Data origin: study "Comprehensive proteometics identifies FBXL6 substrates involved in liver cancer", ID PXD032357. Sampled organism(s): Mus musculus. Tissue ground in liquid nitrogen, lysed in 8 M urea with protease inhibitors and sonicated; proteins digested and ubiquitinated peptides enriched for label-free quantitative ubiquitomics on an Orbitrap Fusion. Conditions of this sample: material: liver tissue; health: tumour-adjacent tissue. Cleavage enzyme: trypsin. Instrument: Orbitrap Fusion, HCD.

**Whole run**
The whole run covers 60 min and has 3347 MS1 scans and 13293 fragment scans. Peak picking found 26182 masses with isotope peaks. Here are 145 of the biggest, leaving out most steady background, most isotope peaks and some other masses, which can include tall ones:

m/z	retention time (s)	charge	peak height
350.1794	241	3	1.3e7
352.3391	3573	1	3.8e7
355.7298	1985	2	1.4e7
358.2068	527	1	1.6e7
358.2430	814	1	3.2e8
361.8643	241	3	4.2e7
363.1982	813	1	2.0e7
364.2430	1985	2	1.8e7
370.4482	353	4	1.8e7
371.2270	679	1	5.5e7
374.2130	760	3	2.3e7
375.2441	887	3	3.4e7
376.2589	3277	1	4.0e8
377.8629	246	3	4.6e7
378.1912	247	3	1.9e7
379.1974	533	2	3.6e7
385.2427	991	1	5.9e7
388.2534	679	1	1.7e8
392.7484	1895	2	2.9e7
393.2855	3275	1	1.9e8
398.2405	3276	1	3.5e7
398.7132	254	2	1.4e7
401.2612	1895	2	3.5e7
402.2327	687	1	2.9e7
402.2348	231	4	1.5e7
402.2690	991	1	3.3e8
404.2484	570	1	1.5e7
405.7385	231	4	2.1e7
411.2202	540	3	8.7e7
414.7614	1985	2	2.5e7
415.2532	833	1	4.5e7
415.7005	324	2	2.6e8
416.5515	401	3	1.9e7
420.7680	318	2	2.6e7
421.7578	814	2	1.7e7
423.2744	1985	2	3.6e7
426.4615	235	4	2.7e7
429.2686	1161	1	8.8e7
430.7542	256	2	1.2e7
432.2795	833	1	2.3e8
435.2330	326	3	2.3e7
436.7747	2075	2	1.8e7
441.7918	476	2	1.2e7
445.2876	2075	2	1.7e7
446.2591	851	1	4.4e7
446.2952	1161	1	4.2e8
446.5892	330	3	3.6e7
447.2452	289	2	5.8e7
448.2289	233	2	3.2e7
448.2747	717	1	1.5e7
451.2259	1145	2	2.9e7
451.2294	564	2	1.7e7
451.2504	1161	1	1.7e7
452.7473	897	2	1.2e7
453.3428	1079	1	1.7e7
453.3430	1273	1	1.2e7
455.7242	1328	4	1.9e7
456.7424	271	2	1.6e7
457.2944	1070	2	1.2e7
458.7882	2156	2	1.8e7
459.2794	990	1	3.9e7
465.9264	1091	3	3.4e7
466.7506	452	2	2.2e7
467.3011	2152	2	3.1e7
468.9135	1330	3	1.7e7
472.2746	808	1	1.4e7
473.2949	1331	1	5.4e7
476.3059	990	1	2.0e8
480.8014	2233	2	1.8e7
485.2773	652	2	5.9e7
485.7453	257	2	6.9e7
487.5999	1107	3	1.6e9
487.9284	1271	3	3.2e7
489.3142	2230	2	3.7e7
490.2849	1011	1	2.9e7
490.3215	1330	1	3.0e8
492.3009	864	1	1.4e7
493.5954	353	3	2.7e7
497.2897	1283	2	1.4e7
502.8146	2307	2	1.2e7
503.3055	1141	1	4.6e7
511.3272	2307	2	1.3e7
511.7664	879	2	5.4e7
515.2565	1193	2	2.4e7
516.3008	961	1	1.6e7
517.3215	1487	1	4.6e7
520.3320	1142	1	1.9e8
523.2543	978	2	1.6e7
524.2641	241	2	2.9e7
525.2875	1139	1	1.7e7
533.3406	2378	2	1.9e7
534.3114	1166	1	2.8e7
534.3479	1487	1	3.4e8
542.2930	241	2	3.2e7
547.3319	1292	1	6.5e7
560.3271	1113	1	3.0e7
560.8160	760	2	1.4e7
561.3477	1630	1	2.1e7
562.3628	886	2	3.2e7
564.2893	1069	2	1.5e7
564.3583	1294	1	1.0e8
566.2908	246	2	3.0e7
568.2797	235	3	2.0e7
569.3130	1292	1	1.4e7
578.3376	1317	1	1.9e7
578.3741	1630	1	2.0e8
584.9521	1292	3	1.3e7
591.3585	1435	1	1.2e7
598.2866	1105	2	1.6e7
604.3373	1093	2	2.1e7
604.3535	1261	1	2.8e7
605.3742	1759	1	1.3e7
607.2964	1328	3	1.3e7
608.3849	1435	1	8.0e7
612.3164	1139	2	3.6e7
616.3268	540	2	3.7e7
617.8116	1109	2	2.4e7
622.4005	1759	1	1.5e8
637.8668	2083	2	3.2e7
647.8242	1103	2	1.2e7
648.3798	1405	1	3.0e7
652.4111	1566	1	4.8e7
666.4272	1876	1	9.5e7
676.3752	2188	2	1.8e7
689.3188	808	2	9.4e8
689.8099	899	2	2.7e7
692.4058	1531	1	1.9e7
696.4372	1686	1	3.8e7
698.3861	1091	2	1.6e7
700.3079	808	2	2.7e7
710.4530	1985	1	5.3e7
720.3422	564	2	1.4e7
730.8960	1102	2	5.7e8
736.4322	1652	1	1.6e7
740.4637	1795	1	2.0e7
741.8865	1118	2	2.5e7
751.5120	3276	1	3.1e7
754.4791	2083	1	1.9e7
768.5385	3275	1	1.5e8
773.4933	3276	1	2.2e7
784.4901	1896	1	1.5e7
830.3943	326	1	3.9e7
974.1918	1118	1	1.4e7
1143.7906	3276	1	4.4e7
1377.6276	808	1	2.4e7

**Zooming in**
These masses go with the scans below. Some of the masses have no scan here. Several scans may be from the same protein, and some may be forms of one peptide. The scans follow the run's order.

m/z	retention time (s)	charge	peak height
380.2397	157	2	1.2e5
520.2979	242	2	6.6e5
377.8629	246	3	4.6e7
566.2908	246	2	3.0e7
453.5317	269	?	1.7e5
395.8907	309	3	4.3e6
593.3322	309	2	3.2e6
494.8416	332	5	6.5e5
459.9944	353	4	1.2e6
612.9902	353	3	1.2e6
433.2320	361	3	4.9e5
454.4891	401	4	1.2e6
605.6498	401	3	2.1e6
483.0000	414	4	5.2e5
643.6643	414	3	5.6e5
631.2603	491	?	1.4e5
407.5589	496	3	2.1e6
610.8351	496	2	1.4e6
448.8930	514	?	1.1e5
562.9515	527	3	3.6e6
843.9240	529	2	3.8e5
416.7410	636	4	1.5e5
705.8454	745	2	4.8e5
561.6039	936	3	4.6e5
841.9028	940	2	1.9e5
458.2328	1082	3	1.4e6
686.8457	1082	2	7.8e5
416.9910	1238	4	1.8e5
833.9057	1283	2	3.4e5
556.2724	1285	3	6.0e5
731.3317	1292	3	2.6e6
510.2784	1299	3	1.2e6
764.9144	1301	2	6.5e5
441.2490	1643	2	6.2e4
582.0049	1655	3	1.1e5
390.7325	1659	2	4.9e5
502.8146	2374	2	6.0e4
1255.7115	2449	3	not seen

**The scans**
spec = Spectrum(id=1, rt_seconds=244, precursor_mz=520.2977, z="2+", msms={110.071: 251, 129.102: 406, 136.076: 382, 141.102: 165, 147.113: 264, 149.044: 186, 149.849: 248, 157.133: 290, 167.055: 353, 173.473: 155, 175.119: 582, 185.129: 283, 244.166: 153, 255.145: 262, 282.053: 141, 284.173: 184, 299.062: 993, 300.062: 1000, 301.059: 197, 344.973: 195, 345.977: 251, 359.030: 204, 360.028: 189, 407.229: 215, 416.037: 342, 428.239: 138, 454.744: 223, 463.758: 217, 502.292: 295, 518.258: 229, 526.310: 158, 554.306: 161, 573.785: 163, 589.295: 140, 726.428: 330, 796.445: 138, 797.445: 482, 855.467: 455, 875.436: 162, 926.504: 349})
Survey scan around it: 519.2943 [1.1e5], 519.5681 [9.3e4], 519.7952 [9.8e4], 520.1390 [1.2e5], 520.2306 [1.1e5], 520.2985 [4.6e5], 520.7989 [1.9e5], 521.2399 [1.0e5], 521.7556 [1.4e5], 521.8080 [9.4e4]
Sequences that fit: {"LAESLK(gg)HK": "confident, 99%"}
Source protein: Cytochrome P450 7A1 (Cyp7a1, Q64505)
Peak labels:
Imm-H: 110.07
y1-H2O: 129.10
y1: 147.11
a2: 157.13
b2: 185.13
y2: 284.17
y6^2+: 428.24
y7^2+: 463.76
y3: 526.31
y5: 726.43
y6: 855.47
y7: 926.50

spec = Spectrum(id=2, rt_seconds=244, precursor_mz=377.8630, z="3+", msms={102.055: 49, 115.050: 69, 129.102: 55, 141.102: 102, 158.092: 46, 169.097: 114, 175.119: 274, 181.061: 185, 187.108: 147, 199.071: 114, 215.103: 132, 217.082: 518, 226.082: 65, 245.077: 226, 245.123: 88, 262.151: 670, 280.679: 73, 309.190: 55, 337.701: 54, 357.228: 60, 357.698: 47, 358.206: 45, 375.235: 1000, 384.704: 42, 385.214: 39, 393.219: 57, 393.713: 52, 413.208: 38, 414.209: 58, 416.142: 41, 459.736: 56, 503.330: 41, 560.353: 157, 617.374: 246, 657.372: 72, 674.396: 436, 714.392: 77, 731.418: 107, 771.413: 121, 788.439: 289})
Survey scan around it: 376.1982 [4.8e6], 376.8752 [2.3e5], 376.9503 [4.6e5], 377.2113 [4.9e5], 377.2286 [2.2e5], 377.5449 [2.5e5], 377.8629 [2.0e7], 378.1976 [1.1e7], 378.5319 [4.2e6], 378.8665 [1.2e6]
Sequences that fit: {"VDENGK(gg)ISR": "confident, 99%"}
Source protein: Ubiquitin-ribosomal protein eS31 fusion protein (Rps27a, P62983)
Peak labels:
Imm-E: 102.06
y1-NH3: 158.09
y1: 175.12
a2: 187.11
b2: 215.10
int. DE-CO: 217.08
int. DE: 245.08
y2-NH3: 245.12
y2: 262.15
y4^2+: 309.19
y5^2+: 337.70
y3-H2O: 357.23
y3-NH3: 358.21
y3: 375.24
int. NGK(gg): 414.21
int. DENG: 416.14
y4: 617.37
y5-NH3: 657.37
y5: 674.40
y6-NH3: 771.41
y6: 788.44

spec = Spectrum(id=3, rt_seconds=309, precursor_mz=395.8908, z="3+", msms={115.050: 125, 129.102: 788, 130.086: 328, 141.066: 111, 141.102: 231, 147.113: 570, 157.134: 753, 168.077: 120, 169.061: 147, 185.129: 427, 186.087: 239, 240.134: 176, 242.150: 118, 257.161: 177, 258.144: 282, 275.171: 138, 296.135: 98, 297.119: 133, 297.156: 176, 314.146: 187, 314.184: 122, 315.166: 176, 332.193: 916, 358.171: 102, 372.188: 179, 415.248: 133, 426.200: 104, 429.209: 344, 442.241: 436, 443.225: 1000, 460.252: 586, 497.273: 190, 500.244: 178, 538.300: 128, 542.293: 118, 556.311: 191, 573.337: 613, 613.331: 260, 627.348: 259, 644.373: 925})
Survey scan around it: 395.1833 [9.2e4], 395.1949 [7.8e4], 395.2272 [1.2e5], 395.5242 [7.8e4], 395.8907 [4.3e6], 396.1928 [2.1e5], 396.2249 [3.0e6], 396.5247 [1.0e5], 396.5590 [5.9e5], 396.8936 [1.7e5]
Sequences that fit: {"LADK(gg)ALQGQK": "confident, 99%"}
Source protein: Cytochrome P450 2D9 (Cyp2d9, P11714)
Peak labels:
y1-H2O: 129.10
y1-NH3: 130.09
y1: 147.11
a2: 157.13
b2: 185.13
int. QG: 186.09
int. LQ: 242.15
y2-H2O: 257.16
y2-NH3: 258.14
y2: 275.17
int. QGQ: 314.15
y3-H2O: 314.18
y3-NH3: 315.17
y3: 332.19
int. DK(gg): 358.17
int. ADK(gg): 429.21
y4-H2O: 442.24
y4-NH3: 443.23
y4: 460.25
int. ADK(gg)A: 500.24
b4: 542.29
y5-NH3: 556.31
y5: 573.34
b5: 613.33
y6-NH3: 627.35
y6: 644.37

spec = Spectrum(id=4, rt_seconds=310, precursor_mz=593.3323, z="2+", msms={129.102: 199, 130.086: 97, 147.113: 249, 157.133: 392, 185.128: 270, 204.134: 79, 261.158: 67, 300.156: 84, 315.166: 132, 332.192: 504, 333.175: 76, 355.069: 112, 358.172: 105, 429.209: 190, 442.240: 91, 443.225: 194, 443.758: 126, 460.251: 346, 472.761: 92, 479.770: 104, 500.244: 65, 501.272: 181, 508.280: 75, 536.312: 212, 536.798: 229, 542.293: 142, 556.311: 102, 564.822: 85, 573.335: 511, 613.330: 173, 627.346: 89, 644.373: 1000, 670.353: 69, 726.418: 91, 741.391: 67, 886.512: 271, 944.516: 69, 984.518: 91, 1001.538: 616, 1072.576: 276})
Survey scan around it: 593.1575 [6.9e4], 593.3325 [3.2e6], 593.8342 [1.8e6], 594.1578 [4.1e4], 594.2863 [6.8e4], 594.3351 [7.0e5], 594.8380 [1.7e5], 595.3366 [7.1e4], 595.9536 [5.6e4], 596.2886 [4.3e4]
Same neutral mass as scan 3, at another charge and at about the same time. The peaks in common include scan 3's b2, b4, b5, y1, y3, y4, y5 and y6.
Sequences that fit: {"LADK(gg)ALQGQK": "confident, 99%"}
Source protein: Cytochrome P450 2D9 (Cyp2d9, P11714)
Peak labels:
y1-H2O: 129.10
y1-NH3: 130.09
y1: 147.11
a2: 157.13
b2: 185.13
b3: 300.16
y3-NH3: 315.17
y3: 332.19
int. DK(gg): 358.17
int. ADK(gg): 429.21
y4-H2O: 442.24
y4-NH3: 443.23
y7^2+: 443.76
y4: 460.25
int. ADK(gg)A: 500.24
y8^2+: 501.27
b4: 542.29
y5-NH3: 556.31
y5: 573.34
b5: 613.33
y6-NH3: 627.35
y6: 644.37
b6: 726.42
y7: 886.51
y8-NH3: 984.52
y8: 1001.54
y9: 1072.58

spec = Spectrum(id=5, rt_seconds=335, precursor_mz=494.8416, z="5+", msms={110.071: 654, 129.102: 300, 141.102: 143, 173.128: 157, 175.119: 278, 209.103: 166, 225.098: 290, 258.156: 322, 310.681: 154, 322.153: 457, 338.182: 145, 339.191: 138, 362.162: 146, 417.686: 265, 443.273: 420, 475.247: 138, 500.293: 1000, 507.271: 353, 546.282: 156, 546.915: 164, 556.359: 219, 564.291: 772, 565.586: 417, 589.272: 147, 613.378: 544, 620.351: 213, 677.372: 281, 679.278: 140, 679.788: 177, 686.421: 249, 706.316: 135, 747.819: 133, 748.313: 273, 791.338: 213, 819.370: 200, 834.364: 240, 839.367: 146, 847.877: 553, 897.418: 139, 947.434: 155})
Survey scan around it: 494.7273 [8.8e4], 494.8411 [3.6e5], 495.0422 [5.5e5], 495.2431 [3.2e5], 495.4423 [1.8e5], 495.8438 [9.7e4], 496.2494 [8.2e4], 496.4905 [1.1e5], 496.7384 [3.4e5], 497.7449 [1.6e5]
Sequences that fit: {"LSHHAC(cam)QIAHEHTDGVIK(gg)M(ox)R": "confident, 99%"}
Source protein: Cytochrome P450 4A14 (Cyp4a14, O35728)
Peak labels:
Imm-H: 110.07
a2: 173.13
y1: 175.12
int. HA: 209.10
int. SH: 225.10
y2-CH4SO: 258.16
y2: 322.15
b3: 338.18
y4^2+: 339.19
b7^2+: 417.69
b4: 475.25
y3-CH4SO: 500.29
b5: 546.28
y3: 564.29
b15^3+: 565.59
y4-CH4SO: 613.38
y4: 677.37
b6: 706.32
b14^2+: 819.37
b7: 834.36
b15-NH3^2+: 839.37
b15^2+: 847.88
b16^2+: 897.42
b8: 947.43

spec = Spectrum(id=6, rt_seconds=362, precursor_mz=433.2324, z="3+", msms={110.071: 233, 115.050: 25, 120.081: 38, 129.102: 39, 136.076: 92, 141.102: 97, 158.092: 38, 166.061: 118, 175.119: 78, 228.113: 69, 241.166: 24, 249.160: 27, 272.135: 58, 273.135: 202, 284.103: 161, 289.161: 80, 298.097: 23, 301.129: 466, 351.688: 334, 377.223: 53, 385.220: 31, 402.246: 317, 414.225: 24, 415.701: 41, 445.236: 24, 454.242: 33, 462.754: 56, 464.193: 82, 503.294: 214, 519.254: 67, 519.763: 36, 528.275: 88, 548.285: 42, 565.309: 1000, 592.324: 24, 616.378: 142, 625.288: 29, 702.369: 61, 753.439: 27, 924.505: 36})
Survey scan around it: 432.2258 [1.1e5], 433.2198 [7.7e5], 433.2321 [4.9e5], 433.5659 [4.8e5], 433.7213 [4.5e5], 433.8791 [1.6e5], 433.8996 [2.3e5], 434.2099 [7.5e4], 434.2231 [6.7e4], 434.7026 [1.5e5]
Sequences that fit: {"K(gg)MGNHLTNLR": "probable, 95%"}
Source protein: Ferritin light chain 1 (Ftl1, P29391)
Peak labels:
Imm-H: 110.07
y1-NH3: 158.09
y1: 175.12
y6^2+: 377.22
y3-NH3: 385.22
y3: 402.25
y8-NH3^2+: 454.24
y8^2+: 462.75
y4: 503.29
y9-NH3^2+: 519.76
y9^2+: 528.28
y5: 616.38
y6: 753.44
y8: 924.51

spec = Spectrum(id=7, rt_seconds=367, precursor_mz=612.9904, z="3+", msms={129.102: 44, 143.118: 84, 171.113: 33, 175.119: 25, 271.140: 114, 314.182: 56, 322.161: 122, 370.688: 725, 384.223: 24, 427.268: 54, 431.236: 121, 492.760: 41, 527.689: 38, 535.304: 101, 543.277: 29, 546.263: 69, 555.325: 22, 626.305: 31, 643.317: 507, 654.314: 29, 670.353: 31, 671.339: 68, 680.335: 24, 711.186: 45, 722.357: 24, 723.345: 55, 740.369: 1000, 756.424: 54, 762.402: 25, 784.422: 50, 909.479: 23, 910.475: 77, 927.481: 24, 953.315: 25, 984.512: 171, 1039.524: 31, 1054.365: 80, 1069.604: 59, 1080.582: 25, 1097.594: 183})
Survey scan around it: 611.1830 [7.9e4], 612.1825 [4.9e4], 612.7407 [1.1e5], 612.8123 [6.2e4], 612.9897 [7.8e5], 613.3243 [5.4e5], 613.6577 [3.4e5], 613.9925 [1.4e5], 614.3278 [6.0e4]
Sequences that fit: {"AK(gg)IQDKEGIPPDQQR": "confident, 99%"}
Source protein: Ubiquitin-ribosomal protein eS31 fusion protein (Rps27a, P62983) (or a close relative)
Peak labels:
int. GI-CO: 143.12
int. GI: 171.11
y1: 175.12
b2: 314.18
y5^2+: 322.16
y6^2+: 370.69
b3: 427.27
y3: 431.24
b8^2+: 492.76
y4: 546.26
b4: 555.33
y5: 643.32
b5: 670.35
y6-H2O: 722.36
y6-NH3: 723.35
y6: 740.37
y13^2+: 762.40
b7-H2O: 909.48
y8: 910.48
b7: 927.48
b8: 984.51
y9: 1039.52
a9: 1069.60
b9: 1097.59

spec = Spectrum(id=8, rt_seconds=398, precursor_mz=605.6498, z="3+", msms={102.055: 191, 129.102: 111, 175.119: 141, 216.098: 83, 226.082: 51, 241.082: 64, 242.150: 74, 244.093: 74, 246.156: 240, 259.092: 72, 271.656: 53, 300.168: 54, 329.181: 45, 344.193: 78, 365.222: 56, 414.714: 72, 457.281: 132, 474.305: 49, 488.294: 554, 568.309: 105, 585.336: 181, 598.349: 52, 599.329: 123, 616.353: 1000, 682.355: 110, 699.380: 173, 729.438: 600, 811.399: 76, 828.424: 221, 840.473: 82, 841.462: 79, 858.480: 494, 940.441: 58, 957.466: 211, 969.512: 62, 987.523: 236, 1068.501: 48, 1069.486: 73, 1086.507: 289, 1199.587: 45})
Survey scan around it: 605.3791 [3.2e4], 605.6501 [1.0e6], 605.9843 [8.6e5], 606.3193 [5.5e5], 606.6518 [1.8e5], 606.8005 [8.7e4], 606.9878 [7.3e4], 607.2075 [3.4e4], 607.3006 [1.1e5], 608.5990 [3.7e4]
Sequences that fit: {"KSQLQNEEELQK(gg)AR": "confident, 99%"}
Source protein: Cytochrome P450 4A14 (Cyp4a14, O35728)
Peak labels:
Imm-E: 102.06
y1: 175.12
int. SQ: 216.10
int. NE-H2O: 226.08
int. EE-H2O: 241.08
int. QL: 242.15
int. NE: 244.09
y2: 246.16
int. EE: 259.09
y4-NH3^2+: 300.17
int. SQL: 329.18
b3: 344.19
y5^2+: 365.22
b7^2+: 414.71
b4: 457.28
y3: 488.29
b5-NH3: 568.31
b5: 585.34
y4-NH3: 599.33
y4: 616.35
b6-NH3: 682.36
b6: 699.38
y5: 729.44
b7-NH3: 811.40
b7: 828.42
y6-H2O: 840.47
y6: 858.48
b8-NH3: 940.44
b8: 957.47
y7-H2O: 969.51
y7: 987.52
b9-H2O: 1068.50
b9-NH3: 1069.49
b9: 1086.51
b10: 1199.59

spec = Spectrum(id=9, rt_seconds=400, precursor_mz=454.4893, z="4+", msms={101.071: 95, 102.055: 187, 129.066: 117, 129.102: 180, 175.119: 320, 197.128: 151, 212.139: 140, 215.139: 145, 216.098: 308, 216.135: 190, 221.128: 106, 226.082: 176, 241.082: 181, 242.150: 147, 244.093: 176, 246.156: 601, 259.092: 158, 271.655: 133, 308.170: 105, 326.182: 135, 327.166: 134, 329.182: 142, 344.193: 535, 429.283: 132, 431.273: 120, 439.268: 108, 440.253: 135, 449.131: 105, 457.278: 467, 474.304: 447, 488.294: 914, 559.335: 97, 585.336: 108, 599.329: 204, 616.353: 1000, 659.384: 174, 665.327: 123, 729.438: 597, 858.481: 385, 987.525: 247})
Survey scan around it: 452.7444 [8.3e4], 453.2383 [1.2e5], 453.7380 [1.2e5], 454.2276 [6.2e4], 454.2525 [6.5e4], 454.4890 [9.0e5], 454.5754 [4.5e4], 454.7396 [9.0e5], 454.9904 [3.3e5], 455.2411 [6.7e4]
Same neutral mass as scan 8, in a different charge state and at about the same time. The peaks in common include scan 8's b5, y1, y2, y3, y4, y5, y6 and y7.
Sequences that fit: {"KSQLQNEEELQK(gg)AR": "confident, 99%"}
Source protein: Cytochrome P450 4A14 (Cyp4a14, O35728)
Peak labels:
Imm-Q: 101.07
Imm-E: 102.06
y1: 175.12
int. SQ: 216.10
b2: 216.14
int. NE-H2O: 226.08
int. EE-H2O: 241.08
int. QL: 242.15
int. NE: 244.09
y2: 246.16
int. EE: 259.09
b3-H2O: 326.18
b3-NH3: 327.17
int. SQL: 329.18
b3: 344.19
a4: 429.28
b4-H2O: 439.27
b4-NH3: 440.25
b4: 457.28
y3: 488.29
b5: 585.34
y4-NH3: 599.33
y4: 616.35
y5: 729.44
y6: 858.48
y7: 987.53

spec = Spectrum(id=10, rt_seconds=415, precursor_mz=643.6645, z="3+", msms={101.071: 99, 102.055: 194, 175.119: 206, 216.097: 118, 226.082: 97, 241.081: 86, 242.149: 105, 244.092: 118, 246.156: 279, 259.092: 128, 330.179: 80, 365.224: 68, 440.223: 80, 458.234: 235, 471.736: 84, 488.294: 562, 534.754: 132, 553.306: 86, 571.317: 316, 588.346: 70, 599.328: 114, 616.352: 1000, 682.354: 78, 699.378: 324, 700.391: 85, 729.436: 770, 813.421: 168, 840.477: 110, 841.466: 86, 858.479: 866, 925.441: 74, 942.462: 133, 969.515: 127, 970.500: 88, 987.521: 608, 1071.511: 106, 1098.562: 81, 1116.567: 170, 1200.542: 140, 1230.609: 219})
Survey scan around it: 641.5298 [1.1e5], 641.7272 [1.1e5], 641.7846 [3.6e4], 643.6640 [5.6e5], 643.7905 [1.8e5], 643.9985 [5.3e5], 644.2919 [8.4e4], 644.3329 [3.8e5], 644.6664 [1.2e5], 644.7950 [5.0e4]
Compared with scan 9, the neutral mass is about 114.04 Da heavier. Shared peaks include scan 9's y1, y2, y3, y4, y5, y6 and y7. Shifted by that mass: that scan's b2 to 330.18, b3 to 458.23, b4 to 571.32, b5 to 699.38.
Sequences that fit: {"K(gg)SQLQNEEELQK(gg)AR": "possible, 55%", "none of these": "possible, 45%"}
Source protein: Cytochrome P450 4A14 (Cyp4a14, O35728), if the peptide is right
Peak labels:
Imm-Q: 101.07
Imm-E: 102.06
y1: 175.12
int. SQ: 216.10
int. NE-H2O: 226.08
int. EE-H2O: 241.08
int. QL: 242.15
int. NE: 244.09
y2: 246.16
int. EE: 259.09
b2: 330.18
y5^2+: 365.22
b3-H2O: 440.22
b3: 458.23
b7^2+: 471.74
y3: 488.29
b4-H2O: 553.31
b4: 571.32
y4-NH3: 599.33
y4: 616.35
b5-NH3: 682.35
b5: 699.38
y5: 729.44
b6: 813.42
y6: 858.48
b7-NH3: 925.44
b7: 942.46
y7-H2O: 969.52
y7-NH3: 970.50
y7: 987.52
b8: 1071.51
y8-H2O: 1098.56
y8: 1116.57
b9: 1200.54
y9: 1230.61

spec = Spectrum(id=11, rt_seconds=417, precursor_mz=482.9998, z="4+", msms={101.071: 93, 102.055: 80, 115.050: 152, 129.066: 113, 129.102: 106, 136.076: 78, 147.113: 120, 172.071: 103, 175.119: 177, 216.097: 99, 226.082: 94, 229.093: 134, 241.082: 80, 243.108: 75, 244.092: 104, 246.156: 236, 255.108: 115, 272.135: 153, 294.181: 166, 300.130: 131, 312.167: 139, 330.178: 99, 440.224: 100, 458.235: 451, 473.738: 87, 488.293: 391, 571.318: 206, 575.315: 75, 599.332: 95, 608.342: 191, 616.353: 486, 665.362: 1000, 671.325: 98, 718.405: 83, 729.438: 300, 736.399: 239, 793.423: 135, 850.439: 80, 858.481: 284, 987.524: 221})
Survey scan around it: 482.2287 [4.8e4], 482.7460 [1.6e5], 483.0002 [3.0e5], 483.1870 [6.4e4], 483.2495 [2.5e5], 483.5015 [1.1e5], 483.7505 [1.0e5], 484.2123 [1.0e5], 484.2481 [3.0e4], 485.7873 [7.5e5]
Relative to scan 9, the neutral mass is about 114.04 Da heavier. Shared peaks include that scan's y1, y2, y3, y4, y5, y6 and y7. Shifted by that mass: that scan's b2 to 330.18, b3 to 458.24, b4 to 571.32.
Sequences that fit: {"K(gg)SQLQNEEELQK(gg)AR": "probable, 85%", "none of these": "unlikely, 15%"}
Source protein: Cytochrome P450 4A14 (Cyp4a14, O35728)
Peak labels:
Imm-Q: 101.07
Imm-E: 102.06
y1: 175.12
int. SQ: 216.10
int. NE-H2O: 226.08
int. QN: 243.11
int. NE: 244.09
y2: 246.16
b2-H2O: 312.17
b2: 330.18
b3-H2O: 440.22
b3: 458.24
y3: 488.29
b4: 571.32
y4-NH3: 599.33
y4: 616.35
y10-NH3^2+: 671.33
y5: 729.44
y6: 858.48
y7: 987.52

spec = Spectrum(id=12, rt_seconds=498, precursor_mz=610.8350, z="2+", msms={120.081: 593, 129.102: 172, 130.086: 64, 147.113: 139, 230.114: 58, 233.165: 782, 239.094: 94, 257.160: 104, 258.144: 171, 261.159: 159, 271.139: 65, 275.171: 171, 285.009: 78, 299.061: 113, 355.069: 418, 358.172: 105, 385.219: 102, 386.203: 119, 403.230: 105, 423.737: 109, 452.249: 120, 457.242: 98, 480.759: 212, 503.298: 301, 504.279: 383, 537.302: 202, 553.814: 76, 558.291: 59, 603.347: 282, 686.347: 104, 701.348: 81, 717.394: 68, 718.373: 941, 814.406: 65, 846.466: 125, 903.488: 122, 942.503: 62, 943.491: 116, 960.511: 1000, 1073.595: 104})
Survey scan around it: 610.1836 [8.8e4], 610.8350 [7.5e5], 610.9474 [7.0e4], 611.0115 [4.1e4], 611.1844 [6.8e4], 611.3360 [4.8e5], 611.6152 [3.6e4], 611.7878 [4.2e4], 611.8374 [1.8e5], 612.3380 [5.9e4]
Sequences that fit: {"FLK(gg)DVTQQK": "confident, 99%"}
Source protein: Cytochrome P450 2C70 (Cyp2c70, Q91W64)
Peak labels:
Imm-F: 120.08
y1-H2O: 129.10
y1-NH3: 130.09
y1: 147.11
int. TQ: 230.11
a2: 233.17
y2-H2O: 257.16
y2-NH3: 258.14
b2: 261.16
y2: 275.17
int. K(gg)D: 358.17
y3-H2O: 385.22
y3-NH3: 386.20
y3: 403.23
int. K(gg)DV: 457.24
y7^2+: 480.76
b3: 503.30
y4: 504.28
y8^2+: 537.30
int. K(gg)DVT: 558.29
y5: 603.35
y6-NH3: 701.35
b5: 717.39
y6: 718.37
y7-H2O: 942.50
y7-NH3: 943.49
y7: 960.51
y8: 1073.60

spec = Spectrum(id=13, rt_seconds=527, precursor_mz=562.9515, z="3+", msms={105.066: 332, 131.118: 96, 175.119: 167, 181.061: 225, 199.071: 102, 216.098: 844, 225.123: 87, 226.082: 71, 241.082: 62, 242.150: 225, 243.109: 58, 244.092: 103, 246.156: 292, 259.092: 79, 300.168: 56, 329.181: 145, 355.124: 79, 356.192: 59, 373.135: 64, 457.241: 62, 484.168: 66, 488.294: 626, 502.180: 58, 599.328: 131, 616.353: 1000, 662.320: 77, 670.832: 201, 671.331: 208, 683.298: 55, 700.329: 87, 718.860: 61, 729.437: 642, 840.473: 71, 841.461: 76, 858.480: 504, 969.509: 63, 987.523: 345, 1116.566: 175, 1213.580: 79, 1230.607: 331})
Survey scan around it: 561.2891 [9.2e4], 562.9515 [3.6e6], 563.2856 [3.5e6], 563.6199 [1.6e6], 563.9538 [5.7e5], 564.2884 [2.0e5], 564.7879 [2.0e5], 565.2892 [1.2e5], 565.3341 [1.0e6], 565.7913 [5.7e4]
Relative to scan 8, this peptide measures about 128.09 Da lighter. Recurring here: that scan's y1, y2, y3, y4, y5, y6 and y7. Moved by the same mass: scan 8's b3 to 216.10 (b2 here), b4 to 329.18 (b3 here), b5 to 457.24 (b4 here), b7 to 700.33 (b6 here).
Sequences that fit: {"SQLQNEEELQK(gg)AR": "confident, 99%"}
Source protein: Cytochrome P450 4A14 (Cyp4a14, O35728)
Peak labels:
y1: 175.12
b2-NH3: 199.07
b2: 216.10
int. NE-H2O: 226.08
int. EE-H2O: 241.08
int. QL: 242.15
int. QN: 243.11
int. NE: 244.09
y2: 246.16
int. EE: 259.09
y4-NH3^2+: 300.17
b3: 329.18
int. NEE-H2O: 355.12
int. LQN: 356.19
int. NEE: 373.14
b4: 457.24
y3: 488.29
int. NEEE: 502.18
y4-NH3: 599.33
y4: 616.35
y10-H2O^2+: 670.83
y10-H2O^2+ M+1: 671.33
b6-NH3: 683.30
b6: 700.33
y5: 729.44
y6-H2O: 840.47
y6: 858.48
y7-H2O: 969.51
y7: 987.52
y8: 1116.57
y9-NH3: 1213.58
y9: 1230.61

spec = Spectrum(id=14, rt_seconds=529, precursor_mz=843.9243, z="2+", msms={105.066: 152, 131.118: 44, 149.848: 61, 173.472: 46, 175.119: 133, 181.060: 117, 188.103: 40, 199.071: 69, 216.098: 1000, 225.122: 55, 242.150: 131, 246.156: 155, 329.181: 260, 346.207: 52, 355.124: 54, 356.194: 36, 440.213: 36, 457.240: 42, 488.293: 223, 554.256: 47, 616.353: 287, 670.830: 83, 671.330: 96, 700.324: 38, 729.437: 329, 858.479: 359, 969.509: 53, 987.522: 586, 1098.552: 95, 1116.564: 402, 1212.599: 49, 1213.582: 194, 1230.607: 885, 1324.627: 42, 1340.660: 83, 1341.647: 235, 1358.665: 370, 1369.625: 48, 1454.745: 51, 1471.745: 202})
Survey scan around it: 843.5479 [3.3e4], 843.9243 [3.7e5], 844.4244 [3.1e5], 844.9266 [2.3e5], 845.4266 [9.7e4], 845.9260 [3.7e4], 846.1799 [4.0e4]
Same neutral mass as scan 13, at another charge and at about the same time. Shared peaks include scan 13's y2, y3, y4, y5, y6, y7, y8 and y9.
Sequences that fit: {"SQLQNEEELQK(gg)AR": "confident, 99%"}
Source protein: Cytochrome P450 4A14 (Cyp4a14, O35728)
Peak labels:
y1: 175.12
a2: 188.10
b2-NH3: 199.07
b2: 216.10
int. QL: 242.15
y2: 246.16
b3: 329.18
int. LQN: 356.19
b4-NH3: 440.21
b4: 457.24
y3: 488.29
b5-NH3: 554.26
y4: 616.35
y10-H2O^2+: 670.83
y10-H2O^2+ M+1: 671.33
b6: 700.32
y5: 729.44
y6: 858.48
y7-H2O: 969.51
y7: 987.52
y8-H2O: 1098.55
y8: 1116.56
y9-H2O: 1212.60
y9-NH3: 1213.58
y9: 1230.61
y10-H2O: 1340.66
y10-NH3: 1341.65
y10: 1358.67
y11: 1471.75

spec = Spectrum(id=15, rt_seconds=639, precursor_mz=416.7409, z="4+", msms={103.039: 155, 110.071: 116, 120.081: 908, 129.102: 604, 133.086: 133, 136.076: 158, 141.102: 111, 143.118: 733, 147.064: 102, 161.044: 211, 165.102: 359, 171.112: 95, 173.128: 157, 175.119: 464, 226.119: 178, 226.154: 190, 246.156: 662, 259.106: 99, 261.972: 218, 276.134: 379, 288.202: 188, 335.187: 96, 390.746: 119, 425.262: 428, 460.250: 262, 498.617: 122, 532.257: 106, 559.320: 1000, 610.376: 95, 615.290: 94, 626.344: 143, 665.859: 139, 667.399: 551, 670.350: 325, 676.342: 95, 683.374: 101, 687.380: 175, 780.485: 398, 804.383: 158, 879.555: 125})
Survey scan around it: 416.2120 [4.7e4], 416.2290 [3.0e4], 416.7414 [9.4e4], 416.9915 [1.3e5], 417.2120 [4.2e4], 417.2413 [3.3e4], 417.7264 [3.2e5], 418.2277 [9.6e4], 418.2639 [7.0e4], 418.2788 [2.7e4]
Sequences that fit: {"GLKPQC(cam)TVIK(gg)HLR": "confident, 99%"}
Source protein: Ubiquitin-like protein ISG15 (Isg15, Q64339)
Peak labels:
Imm-H: 110.07
b3-H2O^2+: 141.10
a2: 143.12
b2: 171.11
y1: 175.12
y2: 288.20
y5^2+: 390.75
y3: 425.26
y11^3+: 498.62
y4: 667.40
y10^2+: 683.37
y5: 780.49
y6: 879.56

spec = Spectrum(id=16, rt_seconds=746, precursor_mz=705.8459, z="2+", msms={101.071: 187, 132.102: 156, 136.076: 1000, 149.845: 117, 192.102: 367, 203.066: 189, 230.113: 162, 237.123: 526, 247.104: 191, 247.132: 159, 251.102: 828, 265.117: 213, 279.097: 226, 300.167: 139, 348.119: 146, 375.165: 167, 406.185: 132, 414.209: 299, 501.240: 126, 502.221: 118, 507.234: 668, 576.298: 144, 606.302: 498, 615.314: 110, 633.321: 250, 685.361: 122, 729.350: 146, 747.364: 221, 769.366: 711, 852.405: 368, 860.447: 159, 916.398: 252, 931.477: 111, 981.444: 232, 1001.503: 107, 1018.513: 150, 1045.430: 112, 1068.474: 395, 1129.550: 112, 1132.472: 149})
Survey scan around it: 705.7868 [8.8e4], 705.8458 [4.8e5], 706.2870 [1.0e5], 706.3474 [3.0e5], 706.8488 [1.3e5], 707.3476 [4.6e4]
Sequences that fit: {"YTQSALNGK(gg)SDI": "confident, 99%"}
Source protein: Metalloreductase STEAP4 (Steap4, Q923B6)
Peak labels:
Imm-Q: 101.07
y1: 132.10
Imm-Y: 136.08
a2: 237.12
b2-H2O: 247.10
y2: 247.13
b2: 265.12
b3-H2O: 375.17
int. NGK(gg): 414.21
int. NGK(gg)S: 501.24
y4: 576.30
y5-H2O: 615.31
y5: 633.32
y6-H2O: 729.35
y6: 747.36
y7: 860.45
y8: 931.48
y9: 1018.51
y10-NH3: 1129.55

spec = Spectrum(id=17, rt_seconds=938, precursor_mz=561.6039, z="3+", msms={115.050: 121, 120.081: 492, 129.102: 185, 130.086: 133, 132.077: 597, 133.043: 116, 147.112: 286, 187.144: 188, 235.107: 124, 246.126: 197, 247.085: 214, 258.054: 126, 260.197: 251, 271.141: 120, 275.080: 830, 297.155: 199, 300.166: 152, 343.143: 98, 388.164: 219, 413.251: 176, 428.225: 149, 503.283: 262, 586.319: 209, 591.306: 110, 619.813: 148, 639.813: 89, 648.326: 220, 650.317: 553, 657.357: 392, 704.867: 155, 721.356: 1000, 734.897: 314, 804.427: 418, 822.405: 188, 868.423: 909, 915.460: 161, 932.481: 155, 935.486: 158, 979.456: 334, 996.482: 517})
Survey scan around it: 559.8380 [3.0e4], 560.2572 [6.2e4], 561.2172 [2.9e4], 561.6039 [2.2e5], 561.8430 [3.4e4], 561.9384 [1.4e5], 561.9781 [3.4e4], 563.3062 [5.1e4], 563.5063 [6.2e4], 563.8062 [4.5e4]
Sequences that fit: {"NC(cam)IGK(gg)QFAM(ox)NELK": "confident, 99%"}
Source protein: Cytochrome P450 4A14 (Cyp4a14, O35728) (or a close relative)
Peak labels:
Imm-F: 120.08
y1-H2O: 129.10
y1-NH3: 130.09
Imm-C(cam): 133.04
y1: 147.11
a2: 247.09
b2-NH3: 258.05
y2: 260.20
b2: 275.08
int. GK(gg): 300.17
b3: 388.16
int. IGK(gg): 413.25
int. GK(gg)Q: 428.23
y4: 503.28
y5-CH4SO: 586.32
y9^2+: 619.81
y10-NH3^2+: 639.81
y10^2+: 648.33
y5: 650.32
y6-CH4SO: 657.36
y11^2+: 704.87
y6: 721.36
y7-CH4SO: 804.43
y7: 868.42
y8-CH4SO: 932.48
y8-NH3: 979.46
y8: 996.48

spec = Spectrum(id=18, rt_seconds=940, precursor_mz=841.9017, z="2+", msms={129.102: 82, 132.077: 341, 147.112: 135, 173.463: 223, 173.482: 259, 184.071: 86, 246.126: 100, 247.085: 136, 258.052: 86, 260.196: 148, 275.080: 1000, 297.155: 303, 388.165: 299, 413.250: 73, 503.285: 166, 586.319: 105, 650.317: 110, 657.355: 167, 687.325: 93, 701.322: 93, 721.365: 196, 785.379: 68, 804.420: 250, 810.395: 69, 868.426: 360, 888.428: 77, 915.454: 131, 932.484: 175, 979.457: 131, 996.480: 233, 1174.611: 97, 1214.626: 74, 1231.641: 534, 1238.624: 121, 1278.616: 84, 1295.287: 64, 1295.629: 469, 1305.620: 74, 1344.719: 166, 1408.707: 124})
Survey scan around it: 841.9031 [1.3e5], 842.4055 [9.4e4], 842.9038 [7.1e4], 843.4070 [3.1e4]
The same neutral mass as scan 17, in a different charge state and at about the same time. Shared peaks include that scan's b3, y1, y2, y4, y5, y6, y7 and y8.
Sequences that fit: {"NC(cam)IGK(gg)QFAM(ox)NELK": "confident, 99%"}
Source protein: Cytochrome P450 4A14 (Cyp4a14, O35728) (or a close relative)
Peak labels:
y1-H2O: 129.10
y1: 147.11
a2: 247.09
b2-NH3: 258.05
y2: 260.20
b2: 275.08
b3: 388.17
int. IGK(gg): 413.25
y4: 503.29
y5-CH4SO: 586.32
y5: 650.32
y6-CH4SO: 657.36
b5: 687.33
y6: 721.37
y7-CH4SO: 804.42
y7: 868.43
y8-CH4SO: 932.48
y8-NH3: 979.46
y8: 996.48
y10-CH4SO: 1231.64
y9: 1238.62
y10-NH3: 1278.62
y10: 1295.63
y11-CH4SO: 1344.72
y11: 1408.71

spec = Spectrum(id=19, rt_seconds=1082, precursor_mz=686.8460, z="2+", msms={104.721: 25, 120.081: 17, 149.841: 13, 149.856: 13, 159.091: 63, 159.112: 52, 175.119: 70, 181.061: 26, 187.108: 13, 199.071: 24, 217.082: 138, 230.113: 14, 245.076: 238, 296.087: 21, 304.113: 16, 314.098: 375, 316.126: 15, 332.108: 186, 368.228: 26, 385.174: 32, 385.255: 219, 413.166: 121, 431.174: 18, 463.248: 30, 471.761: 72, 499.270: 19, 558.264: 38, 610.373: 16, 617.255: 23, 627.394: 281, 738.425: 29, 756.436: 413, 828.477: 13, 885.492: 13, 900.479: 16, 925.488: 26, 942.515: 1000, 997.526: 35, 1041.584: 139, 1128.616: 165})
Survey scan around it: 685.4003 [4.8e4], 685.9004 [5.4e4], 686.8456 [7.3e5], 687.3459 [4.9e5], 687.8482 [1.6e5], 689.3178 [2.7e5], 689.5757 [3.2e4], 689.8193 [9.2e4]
Sequences that fit: {"DESVWEK(gg)PLR": "confident, 99%"}
Source protein: Cytochrome P450 2D9 (Cyp2d9, P11714)
Peak labels:
Imm-W: 159.09
int. SV-CO: 159.11
y1: 175.12
int. SV: 187.11
a2: 217.08
b2: 245.08
a3: 304.11
b3-H2O: 314.10
int. WE: 316.13
b3: 332.11
y3-NH3: 368.23
y3: 385.26
b4-H2O: 413.17
b4: 431.17
y6-NH3^2+: 463.25
y6^2+: 471.76
int. WEK(gg): 558.26
b5: 617.26
y4: 627.39
y5-H2O: 738.43
y5: 756.44
y6-NH3: 925.49
y6: 942.52
y7: 1041.58
y8: 1128.62

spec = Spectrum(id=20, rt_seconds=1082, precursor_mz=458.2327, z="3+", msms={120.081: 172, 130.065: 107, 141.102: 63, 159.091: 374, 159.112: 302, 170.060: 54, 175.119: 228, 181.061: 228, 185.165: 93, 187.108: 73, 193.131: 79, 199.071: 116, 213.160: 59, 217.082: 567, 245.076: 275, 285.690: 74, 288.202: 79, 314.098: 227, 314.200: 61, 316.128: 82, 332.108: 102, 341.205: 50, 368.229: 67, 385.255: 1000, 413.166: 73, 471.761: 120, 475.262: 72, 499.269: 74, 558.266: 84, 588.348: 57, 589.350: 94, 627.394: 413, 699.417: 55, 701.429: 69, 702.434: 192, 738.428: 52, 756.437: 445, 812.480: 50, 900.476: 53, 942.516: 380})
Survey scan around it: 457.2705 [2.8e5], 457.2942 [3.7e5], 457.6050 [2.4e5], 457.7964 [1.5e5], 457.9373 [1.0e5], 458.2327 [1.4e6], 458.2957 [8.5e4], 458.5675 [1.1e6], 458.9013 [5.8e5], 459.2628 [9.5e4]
Same neutral mass as scan 19, in a different charge state and at about the same time. Recurring here: scan 19's b2, b3, y1, y3, y4, y5, y6 and y6^2+.
Sequences that fit: {"DESVWEK(gg)PLR": "confident, 99%"}
Source protein: Cytochrome P450 2D9 (Cyp2d9, P11714)
Peak labels:
Imm-W: 159.09
int. SV-CO: 159.11
y1: 175.12
int. SV: 187.11
y3^2+: 193.13
a2: 217.08
b2: 245.08
y2: 288.20
b3-H2O: 314.10
y4^2+: 314.20
int. WE: 316.13
b3: 332.11
y3-NH3: 368.23
y3: 385.26
b4-H2O: 413.17
y6^2+: 471.76
int. WEK(gg): 558.27
y4: 627.39
y5-H2O: 738.43
y5: 756.44
y6: 942.52

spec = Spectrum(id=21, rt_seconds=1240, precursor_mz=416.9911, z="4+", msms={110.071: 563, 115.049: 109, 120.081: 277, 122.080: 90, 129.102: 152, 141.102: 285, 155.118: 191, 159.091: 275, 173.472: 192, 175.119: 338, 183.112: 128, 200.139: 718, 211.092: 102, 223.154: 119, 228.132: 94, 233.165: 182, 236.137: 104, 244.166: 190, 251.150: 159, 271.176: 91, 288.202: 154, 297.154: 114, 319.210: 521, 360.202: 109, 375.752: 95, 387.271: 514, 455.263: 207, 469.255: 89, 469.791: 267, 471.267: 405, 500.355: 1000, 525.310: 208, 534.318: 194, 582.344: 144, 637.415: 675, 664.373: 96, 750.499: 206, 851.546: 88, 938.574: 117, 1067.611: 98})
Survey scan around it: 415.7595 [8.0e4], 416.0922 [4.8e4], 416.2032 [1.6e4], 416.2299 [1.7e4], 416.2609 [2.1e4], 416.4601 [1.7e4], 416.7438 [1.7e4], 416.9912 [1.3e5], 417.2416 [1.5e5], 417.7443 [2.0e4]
Sequences that fit: {"NIQK(gg)ESTLHLVLR": "confident, 99%"}
Source protein: Ubiquitin-ribosomal protein eS31 fusion protein (Rps27a, P62983) (or a close relative)
Peak labels:
Imm-H: 110.07
y1: 175.12
a2: 200.14
int. LH-CO: 223.15
b2: 228.13
int. LH: 251.15
y2-NH3: 271.18
y2: 288.20
y5^2+: 319.21
y6^2+: 375.75
y3: 387.27
y8^2+: 469.79
y4: 500.36
y9-H2O^2+: 525.31
y9^2+: 534.32
y5: 637.42
y6: 750.50
y7: 851.55
y8: 938.57
y9: 1067.61

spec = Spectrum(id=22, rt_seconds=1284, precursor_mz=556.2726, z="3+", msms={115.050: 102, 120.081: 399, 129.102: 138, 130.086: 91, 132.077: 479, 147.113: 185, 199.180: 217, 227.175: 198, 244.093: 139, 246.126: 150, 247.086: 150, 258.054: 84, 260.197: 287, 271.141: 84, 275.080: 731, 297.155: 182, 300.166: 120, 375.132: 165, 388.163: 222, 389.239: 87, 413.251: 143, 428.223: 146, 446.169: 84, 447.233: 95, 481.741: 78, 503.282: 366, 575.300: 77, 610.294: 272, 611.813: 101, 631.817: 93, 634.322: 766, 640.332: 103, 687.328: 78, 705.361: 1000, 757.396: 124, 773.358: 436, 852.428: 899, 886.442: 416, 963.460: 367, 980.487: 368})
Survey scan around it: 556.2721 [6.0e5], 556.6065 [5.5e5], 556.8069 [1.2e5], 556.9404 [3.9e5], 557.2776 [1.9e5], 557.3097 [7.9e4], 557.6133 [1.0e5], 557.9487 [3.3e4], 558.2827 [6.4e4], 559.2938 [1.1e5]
Relative to scan 18, this peptide measures about 15.99 Da lighter. Recurring here: that scan's b2, b3, b5, y1, y2 and y4. Moved by the same mass: scan 18's y5 to 634.32, y6 to 705.36, y7 to 852.43, y8 to 980.49.
Sequences that fit: {"NC(cam)IGK(gg)QFAMNELK": "confident, 99%"}
Source protein: Cytochrome P450 4A14 (Cyp4a14, O35728) (or a close relative)
Peak labels:
Imm-F: 120.08
y1-H2O: 129.10
y1-NH3: 130.09
y1: 147.11
int. NE: 244.09
a2: 247.09
b2-NH3: 258.05
y2: 260.20
b2: 275.08
int. GK(gg): 300.17
int. MNE: 375.13
b3: 388.16
y3: 389.24
int. IGK(gg): 413.25
int. GK(gg)Q: 428.22
int. AMNE: 446.17
y8-H2O^2+: 481.74
y4: 503.28
y9^2+: 611.81
y10-NH3^2+: 631.82
y5: 634.32
y10^2+: 640.33
b5: 687.33
y6: 705.36
y7: 852.43
y8-NH3: 963.46
y8: 980.49

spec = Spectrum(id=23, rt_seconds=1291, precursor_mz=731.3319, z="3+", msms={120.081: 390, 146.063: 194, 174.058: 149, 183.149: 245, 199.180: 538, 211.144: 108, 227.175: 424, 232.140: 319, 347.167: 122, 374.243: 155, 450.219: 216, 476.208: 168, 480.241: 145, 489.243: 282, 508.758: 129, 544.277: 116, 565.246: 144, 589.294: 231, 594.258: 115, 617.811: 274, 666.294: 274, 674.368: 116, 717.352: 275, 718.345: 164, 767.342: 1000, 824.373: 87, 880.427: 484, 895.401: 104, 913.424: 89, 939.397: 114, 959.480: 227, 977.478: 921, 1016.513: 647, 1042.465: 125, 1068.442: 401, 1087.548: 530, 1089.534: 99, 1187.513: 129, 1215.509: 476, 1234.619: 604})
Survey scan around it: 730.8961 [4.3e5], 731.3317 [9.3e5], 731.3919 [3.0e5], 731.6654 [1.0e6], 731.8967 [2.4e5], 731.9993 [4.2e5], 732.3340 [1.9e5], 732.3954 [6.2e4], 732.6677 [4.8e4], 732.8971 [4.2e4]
Sequences that fit: {"(ac)-MEK(gg)AHADEFPLTTDSSEK": "confident, 99%"}
Source protein: Metalloreductase STEAP4 (Steap4, Q923B6)
Peak labels:
Imm-F: 120.08
a1: 146.06
b1: 174.06
int. PL-CO: 183.15
int. PL: 211.14
y4: 450.22
y9-H2O^2+: 480.24
y9^2+: 489.24
y5: 565.25
y6: 666.29
y7: 767.34
b6: 824.37
y8: 880.43
b7: 939.40
y9: 977.48
b8: 1068.44
a9: 1187.51
b9: 1215.51

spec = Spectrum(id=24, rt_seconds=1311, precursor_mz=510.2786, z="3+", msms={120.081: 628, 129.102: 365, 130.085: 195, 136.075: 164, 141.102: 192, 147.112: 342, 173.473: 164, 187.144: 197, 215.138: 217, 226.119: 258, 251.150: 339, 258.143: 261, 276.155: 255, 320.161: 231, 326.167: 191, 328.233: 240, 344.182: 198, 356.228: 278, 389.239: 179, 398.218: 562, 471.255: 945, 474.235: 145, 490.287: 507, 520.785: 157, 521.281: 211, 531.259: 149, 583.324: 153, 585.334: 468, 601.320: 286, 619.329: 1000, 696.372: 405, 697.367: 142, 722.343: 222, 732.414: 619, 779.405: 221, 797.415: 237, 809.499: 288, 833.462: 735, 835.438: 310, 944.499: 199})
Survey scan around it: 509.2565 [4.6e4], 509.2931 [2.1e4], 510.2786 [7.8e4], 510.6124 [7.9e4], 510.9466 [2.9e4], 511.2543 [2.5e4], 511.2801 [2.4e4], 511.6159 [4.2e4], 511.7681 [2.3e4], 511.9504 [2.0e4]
Sequences that fit: {"K(gg)IDPQTLETLEK": "confident, 99%"}
Source protein: Beta,beta-carotene 15,15'-dioxygenase (Bco1, Q9JJS6)
Peak labels:
y1-H2O: 129.10
y1-NH3: 130.09
y1: 147.11
int. TL-CO: 187.14
int. TL: 215.14
int. PQ: 226.12
y2-H2O: 258.14
y2: 276.16
a2: 328.23
int. TLE: 344.18
b2: 356.23
y3: 389.24
b3: 471.26
y4: 490.29
y9-H2O^2+: 520.79
y9-NH3^2+: 521.28
y5-H2O: 601.32
y5: 619.33
b5: 696.37
y6: 732.41
b6-H2O: 779.41
b6: 797.42
y7: 833.46
y8-NH3: 944.50

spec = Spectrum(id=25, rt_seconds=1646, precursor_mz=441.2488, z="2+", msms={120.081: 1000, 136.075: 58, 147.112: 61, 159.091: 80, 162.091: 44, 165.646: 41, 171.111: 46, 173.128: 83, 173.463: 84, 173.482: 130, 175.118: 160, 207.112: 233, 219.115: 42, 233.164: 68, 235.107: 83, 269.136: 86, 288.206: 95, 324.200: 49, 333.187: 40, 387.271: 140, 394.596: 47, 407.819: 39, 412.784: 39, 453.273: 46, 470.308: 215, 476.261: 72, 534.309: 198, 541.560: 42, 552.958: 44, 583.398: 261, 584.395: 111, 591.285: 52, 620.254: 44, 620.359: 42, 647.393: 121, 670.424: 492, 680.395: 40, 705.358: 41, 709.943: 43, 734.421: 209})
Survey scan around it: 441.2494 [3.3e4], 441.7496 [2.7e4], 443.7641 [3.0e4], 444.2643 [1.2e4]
Sequences that fit: {"FSLM(ox)VLR": "confident, 99%"}
Source protein: Cytochrome P450 2C70 (Cyp2c70, Q91W64)
Peak labels:
Imm-F: 120.08
y1: 175.12
a2: 207.11
b2: 235.11
y2: 288.21
y5^2+: 324.20
y3: 387.27
y4-CH4SO: 470.31
y4: 534.31
y5: 647.39
y6-CH4SO: 670.42
y6: 734.42

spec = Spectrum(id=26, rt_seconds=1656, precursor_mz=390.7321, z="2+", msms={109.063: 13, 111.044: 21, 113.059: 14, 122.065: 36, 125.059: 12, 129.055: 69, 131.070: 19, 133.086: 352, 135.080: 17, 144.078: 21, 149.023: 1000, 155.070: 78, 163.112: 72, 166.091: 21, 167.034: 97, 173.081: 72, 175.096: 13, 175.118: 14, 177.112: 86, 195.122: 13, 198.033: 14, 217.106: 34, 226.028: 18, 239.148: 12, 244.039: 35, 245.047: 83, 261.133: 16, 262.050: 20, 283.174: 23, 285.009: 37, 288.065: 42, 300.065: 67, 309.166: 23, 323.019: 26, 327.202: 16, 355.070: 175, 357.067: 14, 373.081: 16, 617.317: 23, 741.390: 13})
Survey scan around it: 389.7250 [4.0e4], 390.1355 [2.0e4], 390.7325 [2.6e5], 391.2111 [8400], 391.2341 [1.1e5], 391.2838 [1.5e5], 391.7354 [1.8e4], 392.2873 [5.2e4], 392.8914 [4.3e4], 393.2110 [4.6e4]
Sequences that fit: unidentified

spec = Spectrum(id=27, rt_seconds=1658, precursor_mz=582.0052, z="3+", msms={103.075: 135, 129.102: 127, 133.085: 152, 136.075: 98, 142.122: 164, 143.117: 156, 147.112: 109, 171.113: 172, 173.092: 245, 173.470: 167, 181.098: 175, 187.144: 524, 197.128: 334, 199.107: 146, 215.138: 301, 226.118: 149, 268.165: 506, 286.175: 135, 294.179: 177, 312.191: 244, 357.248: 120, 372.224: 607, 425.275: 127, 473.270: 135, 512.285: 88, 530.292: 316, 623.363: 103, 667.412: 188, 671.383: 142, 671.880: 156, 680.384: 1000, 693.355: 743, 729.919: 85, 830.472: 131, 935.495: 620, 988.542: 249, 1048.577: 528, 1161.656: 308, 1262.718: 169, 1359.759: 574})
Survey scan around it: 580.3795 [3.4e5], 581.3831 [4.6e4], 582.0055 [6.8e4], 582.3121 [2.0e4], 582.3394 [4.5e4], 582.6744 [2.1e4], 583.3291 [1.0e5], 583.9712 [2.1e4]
Sequences that fit: {"ITAVPTLLK(gg)YGTPQK": "confident, 99%"}
Source protein: Thioredoxin domain-containing protein 17 (Txndc17, Q9CQM5)
Peak labels:
y1-H2O: 129.10
Imm-Y: 136.08
int. AV-CO: 143.12
y1: 147.11
int. AV: 171.11
int. TA: 173.09
int. PT-H2O: 181.10
a2: 187.14
b2-H2O: 197.13
int. PT: 199.11
b2: 215.14
int. PQ: 226.12
b3-H2O: 268.17
b3: 286.18
int. PTL-H2O: 294.18
int. PTL: 312.19
y3: 372.22
int. PTLL: 425.28
y4: 473.27
y5-H2O: 512.29
y5: 530.29
int. PTLLK(gg): 667.41
y11-H2O^2+: 671.38
y11-H2O^2+ M+1: 671.88
y11^2+: 680.38
y6: 693.36
y12^2+: 729.92
int. PTLLK(gg)Y: 830.47
y7: 935.50
y8: 1048.58
y9: 1161.66
y10: 1262.72
y11: 1359.76

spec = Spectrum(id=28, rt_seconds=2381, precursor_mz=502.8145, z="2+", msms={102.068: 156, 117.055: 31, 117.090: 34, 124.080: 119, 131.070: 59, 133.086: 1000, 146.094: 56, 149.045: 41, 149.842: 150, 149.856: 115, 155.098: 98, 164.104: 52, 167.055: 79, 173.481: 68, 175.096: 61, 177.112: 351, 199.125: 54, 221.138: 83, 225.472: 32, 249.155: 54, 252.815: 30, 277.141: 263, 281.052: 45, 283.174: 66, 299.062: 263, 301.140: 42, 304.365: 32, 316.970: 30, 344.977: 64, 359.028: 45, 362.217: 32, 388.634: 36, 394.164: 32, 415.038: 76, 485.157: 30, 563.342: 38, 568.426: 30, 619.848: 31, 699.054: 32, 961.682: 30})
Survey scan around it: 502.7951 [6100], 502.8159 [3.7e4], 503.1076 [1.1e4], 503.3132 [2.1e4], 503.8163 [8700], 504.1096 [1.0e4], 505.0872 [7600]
Sequences that fit: unidentified

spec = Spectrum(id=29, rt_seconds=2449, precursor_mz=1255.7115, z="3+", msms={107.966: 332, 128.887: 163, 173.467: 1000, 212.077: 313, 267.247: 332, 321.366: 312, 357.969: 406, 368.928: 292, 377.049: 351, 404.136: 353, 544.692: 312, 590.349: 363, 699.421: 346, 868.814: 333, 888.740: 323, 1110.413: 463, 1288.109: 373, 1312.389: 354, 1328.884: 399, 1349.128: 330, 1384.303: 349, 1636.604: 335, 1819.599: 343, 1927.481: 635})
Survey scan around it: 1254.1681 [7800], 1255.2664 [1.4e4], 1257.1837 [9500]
Sequences that fit: unassigned

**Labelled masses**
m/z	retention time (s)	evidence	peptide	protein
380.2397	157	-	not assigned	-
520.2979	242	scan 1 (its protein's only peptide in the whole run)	LAESLK(gg)HK	Cyp7a1 (rests on one peptide)
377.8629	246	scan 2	VDENGK(gg)ISR	Rps27a
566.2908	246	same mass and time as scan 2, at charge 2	VDENGK(gg)ISR	Rps27a
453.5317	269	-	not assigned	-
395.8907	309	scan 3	LADK(gg)ALQGQK	Cyp2d9
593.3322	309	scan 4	LADK(gg)ALQGQK	Cyp2d9
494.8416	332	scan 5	LSHHAC(cam)QIAHEHTDGVIK(gg)M(ox)R	Cyp4a14
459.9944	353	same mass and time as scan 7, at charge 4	AK(gg)IQDKEGIPPDQQR	Rps27a (or a close relative)
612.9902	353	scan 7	AK(gg)IQDKEGIPPDQQR	Rps27a (or a close relative)
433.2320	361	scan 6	K(gg)MGNHLTNLR	Ftl1
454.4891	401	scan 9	KSQLQNEEELQK(gg)AR	Cyp4a14
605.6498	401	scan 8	KSQLQNEEELQK(gg)AR	Cyp4a14
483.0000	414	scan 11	K(gg)SQLQNEEELQK(gg)AR	Cyp4a14
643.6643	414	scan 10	K(gg)SQLQNEEELQK(gg)AR (uncertain)	Cyp4a14, if the peptide is right
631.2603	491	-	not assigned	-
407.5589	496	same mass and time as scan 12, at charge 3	FLK(gg)DVTQQK	Cyp2c70
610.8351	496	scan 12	FLK(gg)DVTQQK	Cyp2c70
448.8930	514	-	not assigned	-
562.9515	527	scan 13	SQLQNEEELQK(gg)AR	Cyp4a14
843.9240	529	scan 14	SQLQNEEELQK(gg)AR	Cyp4a14
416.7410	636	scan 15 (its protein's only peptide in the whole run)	GLKPQC(cam)TVIK(gg)HLR	Isg15 (rests on one peptide)
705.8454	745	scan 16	YTQSALNGK(gg)SDI	Steap4
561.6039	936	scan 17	NC(cam)IGK(gg)QFAM(ox)NELK	Cyp4a14 (or a close relative)
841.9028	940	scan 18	NC(cam)IGK(gg)QFAM(ox)NELK	Cyp4a14 (or a close relative)
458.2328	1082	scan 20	DESVWEK(gg)PLR	Cyp2d9
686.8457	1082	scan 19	DESVWEK(gg)PLR	Cyp2d9
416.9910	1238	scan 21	NIQK(gg)ESTLHLVLR	Rps27a (or a close relative)
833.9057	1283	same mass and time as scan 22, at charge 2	NC(cam)IGK(gg)QFAMNELK	Cyp4a14 (or a close relative)
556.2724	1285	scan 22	NC(cam)IGK(gg)QFAMNELK	Cyp4a14 (or a close relative)
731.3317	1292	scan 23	(ac)-MEK(gg)AHADEFPLTTDSSEK	Steap4
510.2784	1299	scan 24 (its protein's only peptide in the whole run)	K(gg)IDPQTLETLEK	Bco1 (rests on one peptide)
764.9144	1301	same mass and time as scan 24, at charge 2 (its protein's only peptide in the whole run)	K(gg)IDPQTLETLEK	Bco1 (rests on one peptide)
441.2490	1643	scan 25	FSLM(ox)VLR	Cyp2c70
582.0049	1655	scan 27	ITAVPTLLK(gg)YGTPQK	Txndc17
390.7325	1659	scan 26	not assigned	-
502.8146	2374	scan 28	not assigned	-
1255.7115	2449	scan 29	not assigned	-

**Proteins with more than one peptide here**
- Scans 2, 7 and 21: 3 peptides of Ubiquitin-ribosomal protein eS31 fusion protein (Rps27a, P62983). These scans cover residues 28-42, 60-72 and 108-116 of its 156 residues. 2 of the peptides could also come from a close relative.
- Scans 3, 4, 19 and 20: 2 peptides of Cytochrome P450 2D9 (Cyp2d9, P11714). These scans cover residues 239-248 and 408-417 of its 504 residues.
- Scans 5, 8, 9, 11, 13, 14, 17, 18 and 22: 4 peptides of Cytochrome P450 4A14 (Cyp4a14, O35728). These scans cover residues 248-281 and 453-465 of its 507 residues. 1 of the peptides could also come from a close relative. Scan 10 may belong here too.
- Scans 12 and 25: 2 peptides of Cytochrome P450 2C70 (Cyp2c70, Q91W64). These scans cover residues 126-132 and 232-240 of its 489 residues.
- Scans 16 and 23: 2 peptides of Metalloreductase STEAP4 (Steap4, Q923B6). These scans cover residues 1-18 and 459-470 of its 470 residues.